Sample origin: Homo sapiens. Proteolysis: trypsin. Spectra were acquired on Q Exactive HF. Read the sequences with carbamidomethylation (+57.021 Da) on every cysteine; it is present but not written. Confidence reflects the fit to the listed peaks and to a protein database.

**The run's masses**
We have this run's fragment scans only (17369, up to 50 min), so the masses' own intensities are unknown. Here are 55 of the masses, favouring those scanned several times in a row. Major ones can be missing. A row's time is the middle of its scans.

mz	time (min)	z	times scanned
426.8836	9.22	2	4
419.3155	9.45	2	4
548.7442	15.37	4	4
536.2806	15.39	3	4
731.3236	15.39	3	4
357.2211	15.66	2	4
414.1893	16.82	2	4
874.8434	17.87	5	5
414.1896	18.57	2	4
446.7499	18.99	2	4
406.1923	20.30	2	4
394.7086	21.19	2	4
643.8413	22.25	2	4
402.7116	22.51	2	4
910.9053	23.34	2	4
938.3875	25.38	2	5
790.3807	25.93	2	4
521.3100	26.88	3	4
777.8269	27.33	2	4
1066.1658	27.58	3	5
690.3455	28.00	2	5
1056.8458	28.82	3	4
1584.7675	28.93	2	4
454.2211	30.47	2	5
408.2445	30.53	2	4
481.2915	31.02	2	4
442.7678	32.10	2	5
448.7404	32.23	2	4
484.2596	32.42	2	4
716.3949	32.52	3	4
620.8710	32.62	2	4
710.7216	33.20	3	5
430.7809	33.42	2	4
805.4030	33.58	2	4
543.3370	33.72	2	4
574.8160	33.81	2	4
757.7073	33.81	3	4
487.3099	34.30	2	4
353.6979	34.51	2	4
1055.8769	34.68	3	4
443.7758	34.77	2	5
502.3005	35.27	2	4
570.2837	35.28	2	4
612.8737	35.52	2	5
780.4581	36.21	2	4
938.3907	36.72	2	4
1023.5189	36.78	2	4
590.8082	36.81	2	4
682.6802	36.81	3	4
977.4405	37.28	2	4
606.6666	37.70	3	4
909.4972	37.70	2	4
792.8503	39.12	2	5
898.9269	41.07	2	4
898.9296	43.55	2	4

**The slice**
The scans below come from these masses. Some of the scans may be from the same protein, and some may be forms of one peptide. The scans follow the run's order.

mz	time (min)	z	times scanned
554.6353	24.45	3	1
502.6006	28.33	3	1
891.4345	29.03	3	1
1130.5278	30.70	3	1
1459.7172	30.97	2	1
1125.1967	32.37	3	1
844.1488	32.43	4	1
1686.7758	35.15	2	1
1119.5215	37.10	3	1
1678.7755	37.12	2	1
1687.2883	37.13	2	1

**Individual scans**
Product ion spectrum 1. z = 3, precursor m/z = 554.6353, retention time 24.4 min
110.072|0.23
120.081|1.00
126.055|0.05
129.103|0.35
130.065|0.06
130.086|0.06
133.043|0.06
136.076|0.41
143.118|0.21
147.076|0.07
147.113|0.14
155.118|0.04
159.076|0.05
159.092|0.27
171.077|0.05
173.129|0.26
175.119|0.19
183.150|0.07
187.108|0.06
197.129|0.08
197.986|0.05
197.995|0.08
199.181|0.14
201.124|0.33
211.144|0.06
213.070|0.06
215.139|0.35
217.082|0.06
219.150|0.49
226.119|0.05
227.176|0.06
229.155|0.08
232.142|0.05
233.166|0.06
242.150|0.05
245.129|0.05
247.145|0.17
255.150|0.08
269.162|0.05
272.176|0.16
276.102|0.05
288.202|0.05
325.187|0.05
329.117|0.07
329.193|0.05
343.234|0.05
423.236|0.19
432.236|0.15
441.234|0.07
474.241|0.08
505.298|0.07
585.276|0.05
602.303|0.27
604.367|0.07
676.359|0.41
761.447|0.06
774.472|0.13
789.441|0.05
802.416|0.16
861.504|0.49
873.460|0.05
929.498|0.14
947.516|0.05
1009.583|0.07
Leading candidate: RQFPFLASIQNQGR
Probability correct: 99%
Explained peaks: Imm-F 120.081, y1 175.119, y2 232.142, b3 432.236, y4 474.241, y5-NH3 585.276, y5 602.303, b5 676.359, a6 761.447, b6 789.441, y7 802.416, y8 873.460, b8-H2O 929.498, b8 947.516

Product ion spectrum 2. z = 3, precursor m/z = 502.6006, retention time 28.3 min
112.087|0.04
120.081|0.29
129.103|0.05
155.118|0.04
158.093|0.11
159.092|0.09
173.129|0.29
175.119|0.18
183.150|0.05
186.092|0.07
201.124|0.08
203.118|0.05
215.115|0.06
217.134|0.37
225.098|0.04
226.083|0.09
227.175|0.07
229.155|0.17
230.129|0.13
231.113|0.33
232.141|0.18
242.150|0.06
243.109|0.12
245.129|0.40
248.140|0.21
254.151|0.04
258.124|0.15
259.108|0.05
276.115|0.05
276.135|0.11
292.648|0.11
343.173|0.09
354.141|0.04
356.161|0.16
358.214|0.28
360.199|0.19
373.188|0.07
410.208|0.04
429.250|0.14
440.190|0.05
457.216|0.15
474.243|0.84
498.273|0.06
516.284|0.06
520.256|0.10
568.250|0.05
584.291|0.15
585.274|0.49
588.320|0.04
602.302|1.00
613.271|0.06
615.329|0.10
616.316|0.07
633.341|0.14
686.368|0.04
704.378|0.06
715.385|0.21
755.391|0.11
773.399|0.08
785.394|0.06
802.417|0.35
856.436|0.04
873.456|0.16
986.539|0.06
Against scan 1, this peptide measures about 156.10 Da lighter. Recurring here: that scan's y1, y2, y4, y5, y7 and y8. Moved by the same mass: scan 1's b3 to 276.135 (b2 here), b5 to 520.256 (b4 here), b6 to 633.341 (b5 here).
Leading candidate: QFPFLASIQNQGR
Probability correct: 99%
Explained peaks: Imm-R-NH3 112.087, Imm-F 120.081, y1-NH3 158.093, internal-SI-CO 173.129, y1 175.119, internal-SI 201.124, y2-NH3 215.115, internal-FP-CO 217.134, y2 232.141, internal-IQ 242.150, internal-QN 243.109, internal-FP 245.129, a2 248.140, b2-H2O 258.124, b2-NH3 259.108, b2 276.135, y3-NH3 343.173, b3-NH3 356.161, internal-PFL 358.214, y3 360.199, b3 373.188, internal-PFLA 429.250, y4-NH3 457.216, y4 474.243, internal-PFLAS 516.284, b4 520.256, y5-NH3 585.274, y5 602.302, b5-H2O 615.329, b5-NH3 616.316, b5 633.341, b6-H2O 686.368, b6 704.378, y6 715.385, b7-H2O 773.399, y7-NH3 785.394, y7 802.417, y8-NH3 856.436, y8 873.456, y9 986.539

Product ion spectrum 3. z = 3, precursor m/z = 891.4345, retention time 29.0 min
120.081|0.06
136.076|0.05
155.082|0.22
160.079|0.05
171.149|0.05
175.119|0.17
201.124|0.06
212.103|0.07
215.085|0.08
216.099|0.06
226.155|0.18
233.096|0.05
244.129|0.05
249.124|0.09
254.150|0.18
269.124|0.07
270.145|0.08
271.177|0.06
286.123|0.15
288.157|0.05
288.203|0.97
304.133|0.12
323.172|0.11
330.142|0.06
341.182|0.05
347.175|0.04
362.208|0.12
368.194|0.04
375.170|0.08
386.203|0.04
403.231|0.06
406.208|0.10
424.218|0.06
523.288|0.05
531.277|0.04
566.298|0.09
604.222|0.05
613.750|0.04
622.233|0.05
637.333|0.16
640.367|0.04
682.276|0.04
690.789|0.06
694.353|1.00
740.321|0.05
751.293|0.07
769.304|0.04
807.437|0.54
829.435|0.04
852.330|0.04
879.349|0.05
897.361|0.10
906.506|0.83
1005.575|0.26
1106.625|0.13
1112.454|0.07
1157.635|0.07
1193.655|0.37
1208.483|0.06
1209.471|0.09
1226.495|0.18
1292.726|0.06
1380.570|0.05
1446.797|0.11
Leading candidate: MTAASCFQSQNPGVSTVVLGAYDLR
Probability correct: 99%
Explained peaks: Imm-F 120.081, Imm-Y 136.076, internal-PG 155.082, y1 175.119, internal-TV 201.124, internal-NP 212.103, b2-H2O 215.085, internal-QS 216.099, b2 233.096, internal-TAA 244.129, internal-PGV 254.150, internal-NPG 269.124, internal-VST-H2O 270.145, y2-NH3 271.177, b3-H2O 286.123, internal-VST 288.157, y2 288.203, b3 304.133, internal-SQN 330.142, internal-PGVS 341.182, a4 347.175, internal-NPGV 368.194, b4 375.170, y3-NH3 386.203, y3 403.231, y4 566.298, b6-H2O 604.222, b6 622.233, y5 637.333, y6 694.353, b7-H2O 751.293, b7 769.304, y7 807.437, b8-H2O 879.349, b8 897.361, y8 906.506, y9 1005.575, y10 1106.625, b10 1112.454, y11 1193.655, b11-H2O 1208.483, b11-NH3 1209.471, b11 1226.495, y12 1292.726, b13 1380.570, y14 1446.797

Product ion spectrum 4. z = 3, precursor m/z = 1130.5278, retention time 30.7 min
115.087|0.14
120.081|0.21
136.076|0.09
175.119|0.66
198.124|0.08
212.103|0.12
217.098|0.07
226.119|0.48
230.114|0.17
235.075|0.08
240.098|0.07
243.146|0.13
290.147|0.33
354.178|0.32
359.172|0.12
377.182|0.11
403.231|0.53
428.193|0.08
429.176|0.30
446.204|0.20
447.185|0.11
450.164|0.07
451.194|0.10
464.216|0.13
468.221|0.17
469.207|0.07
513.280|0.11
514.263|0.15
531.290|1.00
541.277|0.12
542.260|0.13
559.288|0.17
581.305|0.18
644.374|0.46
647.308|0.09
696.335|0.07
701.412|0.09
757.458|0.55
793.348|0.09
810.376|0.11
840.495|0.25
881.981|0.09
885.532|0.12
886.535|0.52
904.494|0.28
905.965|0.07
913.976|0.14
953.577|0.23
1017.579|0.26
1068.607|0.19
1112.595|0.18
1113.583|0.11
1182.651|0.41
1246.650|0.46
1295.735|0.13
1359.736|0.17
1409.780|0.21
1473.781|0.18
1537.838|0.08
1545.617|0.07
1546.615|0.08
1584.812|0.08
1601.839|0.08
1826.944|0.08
Leading candidate: QTFSISSM(+15.99)SENGYDPQQNLNDLM(+15.99)LLQLDR
Probability correct: 99%
Explained peaks: Imm-F 120.081, Imm-Y 136.076, y1 175.119, internal-PQ-CO 198.124, b2-H2O 212.103, internal-PQ 226.119, b2 230.114, internal-SM(+15.99) 235.075, y2 290.147, internal-PQQ 354.178, b3-H2O 359.172, b3 377.182, y3 403.231, b4-H2O 446.204, b4-NH3 447.185, internal-NGYD 450.164, b4 464.216, internal-PQQN 468.221, internal-DPQQ 469.207, y4-H2O 513.280, y4-NH3 514.263, y4 531.290, b5-H2O 559.288, internal-PQQNL 581.305, y5 644.374, b6-NH3 647.308, y6 757.458, y7-CH4SO 840.495, y15-CH4SO 2+ 881.981, y7 904.494, y15 2+ 913.976, y8-CH4SO 953.577, y8 1017.579, y9-CH4SO 1068.607, y10-CH4SO 1182.651, y10 1246.650, y11-CH4SO 1295.735, y11 1359.736, y12-CH4SO 1409.780, y12 1473.781, y13-CH4SO 1537.838, b14-H2O 1545.617, b14-NH3 1546.615, y13-NH3 1584.812, y13 1601.839, y15 1826.944

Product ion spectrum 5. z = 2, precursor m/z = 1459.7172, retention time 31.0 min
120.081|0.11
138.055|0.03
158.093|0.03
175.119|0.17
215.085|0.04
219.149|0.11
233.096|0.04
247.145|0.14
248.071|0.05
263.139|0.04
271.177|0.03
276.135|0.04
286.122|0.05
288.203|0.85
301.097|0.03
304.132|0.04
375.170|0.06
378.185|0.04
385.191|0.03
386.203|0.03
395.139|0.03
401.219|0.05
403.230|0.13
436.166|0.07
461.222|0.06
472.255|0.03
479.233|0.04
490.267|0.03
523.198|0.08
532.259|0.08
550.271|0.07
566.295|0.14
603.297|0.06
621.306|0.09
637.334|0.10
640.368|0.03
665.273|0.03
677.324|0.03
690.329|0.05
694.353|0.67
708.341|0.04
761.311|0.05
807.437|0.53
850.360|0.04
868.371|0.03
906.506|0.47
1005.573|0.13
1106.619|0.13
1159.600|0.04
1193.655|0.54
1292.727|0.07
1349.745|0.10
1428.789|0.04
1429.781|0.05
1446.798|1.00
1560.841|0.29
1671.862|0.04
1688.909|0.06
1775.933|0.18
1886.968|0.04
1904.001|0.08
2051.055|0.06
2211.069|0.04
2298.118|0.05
Compared with scan 3, the neutral mass is about 246.14 Da heavier. Shared peaks include scan 3's y6, y7, y8, y9, y10, y11, y12 and y14. Shifted by that mass: that scan's b2 to 479.233 (b4 here), b3 to 550.271 (b5 here), b4 to 621.306 (b6 here), b6 to 868.371 (b8 here).
Leading candidate: FVMTAASCFQSQNPGVSTVVLGAYDLR
Probability correct: 99%
Explained peaks: Imm-F 120.081, y1-NH3 158.093, y1 175.119, internal-MT-H2O 215.085, a2 219.149, internal-MT 233.096, b2 247.145, internal-SC 248.071, y2-NH3 271.177, internal-FQ 276.135, internal-MTA-H2O 286.122, y2 288.203, internal-MTA 304.132, internal-MTAA 375.170, b3 378.185, y3-NH3 386.203, internal-SCF 395.139, y3 403.230, internal-CFQ 436.166, b4-H2O 461.222, b4 479.233, internal-SCFQ 523.198, b5-H2O 532.259, b5 550.271, y4 566.295, b6-H2O 603.297, b6 621.306, y5 637.334, y6-NH3 677.324, b7-H2O 690.329, y6 694.353, b7 708.341, y7 807.437, b8-H2O 850.360, b8 868.371, y8 906.506, y9 1005.573, y10 1106.619, y11 1193.655, y12 1292.727, y13 1349.745, y14-H2O 1428.789, y14-NH3 1429.781, y14 1446.798, y15 1560.841, y16-NH3 1671.862, y16 1688.909, y17 1775.933, y18-NH3 1886.968, y18 1904.001, y19 2051.055, y21 2298.118

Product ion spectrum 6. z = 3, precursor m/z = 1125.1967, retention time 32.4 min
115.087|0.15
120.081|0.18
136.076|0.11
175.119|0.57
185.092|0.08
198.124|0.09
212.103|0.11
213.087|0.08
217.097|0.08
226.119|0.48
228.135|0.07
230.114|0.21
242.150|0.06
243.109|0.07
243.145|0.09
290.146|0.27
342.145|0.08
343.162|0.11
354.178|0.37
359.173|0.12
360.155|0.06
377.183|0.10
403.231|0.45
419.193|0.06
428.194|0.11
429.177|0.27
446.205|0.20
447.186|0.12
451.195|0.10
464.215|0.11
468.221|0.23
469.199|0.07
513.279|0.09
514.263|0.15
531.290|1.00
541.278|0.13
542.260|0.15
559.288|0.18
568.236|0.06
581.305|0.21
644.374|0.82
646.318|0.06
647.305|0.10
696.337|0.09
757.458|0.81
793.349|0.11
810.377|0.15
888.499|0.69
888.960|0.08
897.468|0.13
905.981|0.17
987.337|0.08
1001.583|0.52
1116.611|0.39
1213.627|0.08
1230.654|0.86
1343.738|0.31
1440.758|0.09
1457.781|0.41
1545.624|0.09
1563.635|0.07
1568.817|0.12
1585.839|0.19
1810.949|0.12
Compared with scan 4, the neutral mass is about 15.99 Da lighter. Shared peaks include scan 4's b3, b4, y1, y2, y3, y4, y5 and y6. Shifted by that mass: scan 4's y7 to 888.499, y8 to 1001.583, y10 to 1230.654, y11 to 1343.738, y12 to 1457.781.
Leading candidate: QTFSISSM(+15.99)SENGYDPQQNLNDLMLLQLDR
Probability correct: 99%
Explained peaks: Imm-F 120.081, Imm-Y 136.076, y1 175.119, internal-PQ-CO 198.124, b2-H2O 212.103, b2-NH3 213.087, internal-PQ 226.119, internal-NL 228.135, b2 230.114, internal-LQ 242.150, internal-QN 243.109, y2 290.146, internal-LND 343.162, internal-PQQ 354.178, b3-H2O 359.173, b3-NH3 360.155, b3 377.183, y3 403.231, b4-H2O 446.205, b4-NH3 447.186, b4 464.215, internal-PQQN 468.221, y4-H2O 513.279, y4-NH3 514.263, y4 531.290, b5-H2O 559.288, internal-PQQNL 581.305, y5 644.374, b6-H2O 646.318, b6-NH3 647.305, y6 757.458, y7 888.499, y15-NH3 2+ 897.468, y15 2+ 905.981, y8 1001.583, y9 1116.611, y10-NH3 1213.627, y10 1230.654, y11 1343.738, y12-NH3 1440.758, y12 1457.781, b14-H2O 1545.624, b14 1563.635, y13-NH3 1568.817, y13 1585.839, y15 1810.949

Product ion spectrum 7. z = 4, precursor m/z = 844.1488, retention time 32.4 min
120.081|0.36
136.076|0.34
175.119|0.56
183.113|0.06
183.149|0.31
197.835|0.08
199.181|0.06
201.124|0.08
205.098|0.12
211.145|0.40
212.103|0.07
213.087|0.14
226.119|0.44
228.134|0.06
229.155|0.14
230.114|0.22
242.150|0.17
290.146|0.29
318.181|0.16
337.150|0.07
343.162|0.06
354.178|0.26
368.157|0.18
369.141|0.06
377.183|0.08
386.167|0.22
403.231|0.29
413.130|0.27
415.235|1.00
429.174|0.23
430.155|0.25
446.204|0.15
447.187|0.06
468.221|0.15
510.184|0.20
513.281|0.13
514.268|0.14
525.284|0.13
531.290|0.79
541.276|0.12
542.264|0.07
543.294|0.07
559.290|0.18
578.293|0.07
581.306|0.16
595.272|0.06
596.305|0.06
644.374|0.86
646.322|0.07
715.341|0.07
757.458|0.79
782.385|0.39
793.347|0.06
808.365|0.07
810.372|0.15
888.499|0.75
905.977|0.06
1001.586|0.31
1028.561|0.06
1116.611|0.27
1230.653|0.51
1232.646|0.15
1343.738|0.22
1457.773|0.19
Same neutral mass as scan 6, in a different charge state and at about the same time. The peaks in common include that scan's y6, y7, y8, y9, y10, y11, y12 and y15 2+.
Leading candidate: QTFSISSM(+15.99)SENGYDPQQNLNDLMLLQLDR
Probability correct: 99%
Explained peaks: Imm-F 120.081, Imm-Y 136.076, y1 175.119, internal-SI-H2O 183.113, internal-SI 201.124, b2-H2O 212.103, b2-NH3 213.087, internal-PQ 226.119, internal-NL 228.134, b2 230.114, internal-LQ 242.150, y2 290.146, internal-LND 343.162, internal-PQQ 354.178, b3 377.183, y3 403.231, b4-H2O 446.204, b4-NH3 447.187, internal-PQQN 468.221, y4-H2O 513.281, y4-NH3 514.268, y4 531.290, b5-H2O 559.290, internal-PQQNL 581.306, y5 644.374, b6-H2O 646.322, y6 757.458, y7 888.499, y15 2+ 905.977, y8 1001.586, y9 1116.611, y10 1230.653, y11 1343.738, y12 1457.773

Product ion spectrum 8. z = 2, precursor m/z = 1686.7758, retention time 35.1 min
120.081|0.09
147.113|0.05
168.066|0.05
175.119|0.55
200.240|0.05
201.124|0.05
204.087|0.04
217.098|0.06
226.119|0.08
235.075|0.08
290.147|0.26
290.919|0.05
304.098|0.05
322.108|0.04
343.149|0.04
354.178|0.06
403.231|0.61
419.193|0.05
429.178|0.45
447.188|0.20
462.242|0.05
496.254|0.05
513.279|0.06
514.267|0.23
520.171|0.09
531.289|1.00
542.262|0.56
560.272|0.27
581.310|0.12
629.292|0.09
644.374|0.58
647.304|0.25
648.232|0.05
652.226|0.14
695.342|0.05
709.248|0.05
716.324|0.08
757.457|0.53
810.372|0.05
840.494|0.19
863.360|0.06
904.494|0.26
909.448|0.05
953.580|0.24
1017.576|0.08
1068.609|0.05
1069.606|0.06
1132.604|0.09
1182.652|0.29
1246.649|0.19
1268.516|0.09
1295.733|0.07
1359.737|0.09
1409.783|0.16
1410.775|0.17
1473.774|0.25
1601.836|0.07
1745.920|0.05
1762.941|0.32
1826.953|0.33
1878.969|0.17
Against scan 7, the neutral mass is about 1.03 Da lighter. Recurring here: scan 7's y1, y2, y3, y4, y5 and y6.
Leading candidate: (-17.03)-QTFSISSM(+15.99)SENGYDPQQNLNDLM(+15.99)LLQLDR
Probability correct: 99%
Explained peaks: Imm-F 120.081, y1 175.119, internal-SI 201.124, internal-PQ 226.119, internal-SM(+15.99) 235.075, y2 290.147, internal-SSM(+15.99)-H2O 304.098, internal-SSM(+15.99) 322.108, internal-PQQ 354.178, y3 403.231, a4 419.193, b4-H2O 429.178, b4 447.188, y4-H2O 513.279, y4-NH3 514.267, y4 531.289, b5-H2O 542.262, b5 560.272, b6-H2O 629.292, y5 644.374, b6 647.304, b7-H2O 716.324, y6 757.457, y7-CH4SO 840.494, b8-H2O 863.360, y7 904.494, y8-CH4SO 953.580, y8 1017.576, y9-CH4SO 1068.609, y9-CH4SO isotope 1069.606, y9 1132.604, y10-CH4SO 1182.652, y10 1246.649, b12 1268.516, y11-CH4SO 1295.733, y11 1359.737, y12-CH4SO 1409.783, y12-CH4SO isotope 1410.775, y12 1473.774, y13 1601.836, y15-CH4SO 1762.941, y15 1826.953

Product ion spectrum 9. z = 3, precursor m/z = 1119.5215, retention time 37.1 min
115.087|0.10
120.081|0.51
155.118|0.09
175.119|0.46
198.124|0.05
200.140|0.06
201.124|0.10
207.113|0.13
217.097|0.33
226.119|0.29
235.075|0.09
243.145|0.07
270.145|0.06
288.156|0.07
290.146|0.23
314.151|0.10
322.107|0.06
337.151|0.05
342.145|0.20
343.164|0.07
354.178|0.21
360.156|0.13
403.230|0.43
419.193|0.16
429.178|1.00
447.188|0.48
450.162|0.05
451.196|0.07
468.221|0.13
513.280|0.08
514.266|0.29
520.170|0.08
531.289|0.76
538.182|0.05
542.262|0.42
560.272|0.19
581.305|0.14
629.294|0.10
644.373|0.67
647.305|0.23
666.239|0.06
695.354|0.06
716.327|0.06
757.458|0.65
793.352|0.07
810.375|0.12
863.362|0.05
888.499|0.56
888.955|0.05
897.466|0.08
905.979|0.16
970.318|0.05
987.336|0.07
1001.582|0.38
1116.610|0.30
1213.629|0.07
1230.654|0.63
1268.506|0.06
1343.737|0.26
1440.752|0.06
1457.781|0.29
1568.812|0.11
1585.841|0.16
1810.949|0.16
Relative to scan 8, this peptide measures about 15.99 Da lighter. The peaks in common include that scan's b6, b12, y1, y2, y3, y4, y5 and y6. Moved by the same mass: scan 8's y7 to 888.499, y8 to 1001.582, y9 to 1116.610, y10 to 1230.654, y11 to 1343.737.
Leading candidate: (-17.03)-QTFSISSM(+15.99)SENGYDPQQNLNDLMLLQLDR
Probability correct: 99%
Explained peaks: Imm-F 120.081, y1 175.119, internal-PQ-CO 198.124, internal-SI 201.124, internal-PQ 226.119, internal-SM(+15.99) 235.075, internal-SIS-H2O 270.145, internal-SIS 288.156, y2 290.146, internal-SSM(+15.99) 322.107, b3-H2O 342.145, internal-LND 343.164, internal-PQQ 354.178, b3 360.156, y3 403.230, a4 419.193, b4-H2O 429.178, b4 447.188, internal-NGYD 450.162, internal-PQQN 468.221, y4-H2O 513.280, y4-NH3 514.266, y4 531.289, b5-H2O 542.262, b5 560.272, internal-PQQNL 581.305, b6-H2O 629.294, y5 644.373, b6 647.305, b7-H2O 716.327, y6 757.458, b8-H2O 863.362, y7 888.499, y15-NH3 2+ 897.466, y15 2+ 905.979, y8 1001.582, y9 1116.610, y10-NH3 1213.629, y10 1230.654, b12 1268.506, y11 1343.737, y12-NH3 1440.752, y12 1457.781, y13-NH3 1568.812, y13 1585.841, y15 1810.949

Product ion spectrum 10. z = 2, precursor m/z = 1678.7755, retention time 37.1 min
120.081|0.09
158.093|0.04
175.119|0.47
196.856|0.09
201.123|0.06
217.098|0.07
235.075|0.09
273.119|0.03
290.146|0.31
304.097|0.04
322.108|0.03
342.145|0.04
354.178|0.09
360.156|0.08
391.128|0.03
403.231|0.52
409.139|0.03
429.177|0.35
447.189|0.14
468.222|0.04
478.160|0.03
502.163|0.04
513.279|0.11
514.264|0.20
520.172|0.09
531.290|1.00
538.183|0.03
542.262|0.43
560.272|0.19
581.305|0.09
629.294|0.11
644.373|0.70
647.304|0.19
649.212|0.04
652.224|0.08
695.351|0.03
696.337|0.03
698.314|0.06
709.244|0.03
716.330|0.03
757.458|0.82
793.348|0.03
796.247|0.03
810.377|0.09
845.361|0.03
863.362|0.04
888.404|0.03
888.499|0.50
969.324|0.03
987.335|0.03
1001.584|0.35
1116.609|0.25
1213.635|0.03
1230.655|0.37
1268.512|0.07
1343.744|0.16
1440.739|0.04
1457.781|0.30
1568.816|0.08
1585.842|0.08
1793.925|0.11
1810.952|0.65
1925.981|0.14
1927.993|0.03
The same neutral mass as scan 9, at another charge and at about the same time. Recurring here: that scan's y7, y8, y9, y10, y11, y12, y13 and y15.
Leading candidate: (-17.03)-QTFSISSM(+15.99)SENGYDPQQNLNDLMLLQLDR
Probability correct: 99%
Explained peaks: Imm-F 120.081, y1-NH3 158.093, y1 175.119, internal-SI 201.123, internal-SM(+15.99) 235.075, y2-NH3 273.119, y2 290.146, internal-SSM(+15.99)-H2O 304.097, internal-SSM(+15.99) 322.108, b3-H2O 342.145, internal-PQQ 354.178, b3 360.156, y3 403.231, internal-SSM(+15.99)S 409.139, b4-H2O 429.177, b4 447.189, internal-PQQN 468.222, internal-M(+15.99)SEN 478.160, y4-H2O 513.279, y4-NH3 514.264, y4 531.290, b5-H2O 542.262, b5 560.272, internal-PQQNL 581.305, b6-H2O 629.294, y5 644.373, b6 647.304, internal-PQQNLN 695.351, b7-H2O 716.330, y6 757.458, b8-H2O 863.362, y7 888.499, y8 1001.584, y9 1116.609, y10-NH3 1213.635, y10 1230.655, b12 1268.512, y11 1343.744, y12 1457.781, y13-NH3 1568.816, y13 1585.842, y15-NH3 1793.925, y15 1810.952, y16 1925.981

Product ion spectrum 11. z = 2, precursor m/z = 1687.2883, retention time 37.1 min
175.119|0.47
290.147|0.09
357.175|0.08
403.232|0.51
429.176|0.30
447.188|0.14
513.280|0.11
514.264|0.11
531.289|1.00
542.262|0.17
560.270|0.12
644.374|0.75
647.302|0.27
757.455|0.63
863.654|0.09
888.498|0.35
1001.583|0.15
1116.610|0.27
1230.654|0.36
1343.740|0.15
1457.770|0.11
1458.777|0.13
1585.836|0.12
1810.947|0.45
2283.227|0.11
Same neutral mass as scan 7, in a different charge state, but 5 min later. The peaks in common include that scan's y5, y6, y7, y8, y9, y10, y11 and y12.
Leading candidate: QTFSISSM(+15.99)SENGYDPQQNLNDLMLLQLDR
Probability correct: 99%
Explained peaks: y1 175.119, y2 290.147, internal-QLD 357.175, y3 403.232, b4-NH3 447.188, y4-H2O 513.280, y4-NH3 514.264, y4 531.289, b5-NH3 560.270, y5 644.374, b6-NH3 647.302, y6 757.455, y7 888.498, y8 1001.583, y9 1116.610, y10 1230.654, y11 1343.740, y12 1457.770, y12 isotope 1458.777, y13 1585.836, y15 1810.947

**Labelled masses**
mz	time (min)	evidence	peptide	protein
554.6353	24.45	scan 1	RQFPFLASIQNQGR	AZU1
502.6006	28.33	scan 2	QFPFLASIQNQGR	AZU1
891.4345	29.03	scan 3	MTAASCFQSQNPGVSTVVLGAYDLR	AZU1
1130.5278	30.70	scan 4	QTFSISSM(+15.99)SENGYDPQQNLNDLM(+15.99)LLQLDR	AZU1
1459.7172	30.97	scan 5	FVMTAASCFQSQNPGVSTVVLGAYDLR	AZU1
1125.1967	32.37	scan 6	QTFSISSM(+15.99)SENGYDPQQNLNDLMLLQLDR	AZU1
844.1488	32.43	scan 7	QTFSISSM(+15.99)SENGYDPQQNLNDLMLLQLDR	AZU1
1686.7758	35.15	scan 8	(-17.03)-QTFSISSM(+15.99)SENGYDPQQNLNDLM(+15.99)LLQLDR	AZU1
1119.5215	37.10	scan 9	(-17.03)-QTFSISSM(+15.99)SENGYDPQQNLNDLMLLQLDR	AZU1
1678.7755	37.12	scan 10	(-17.03)-QTFSISSM(+15.99)SENGYDPQQNLNDLMLLQLDR	AZU1
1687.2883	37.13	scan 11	QTFSISSM(+15.99)SENGYDPQQNLNDLMLLQLDR	AZU1

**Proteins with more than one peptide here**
- Scans 1, 2, 3, 4, 5, 6, 7, 8, 9, 10 and 11: 5 peptides of Azurocidin (AZU1, P20160). These scans cover residues 36-49, 61-87 and 95-123 of its 251 residues.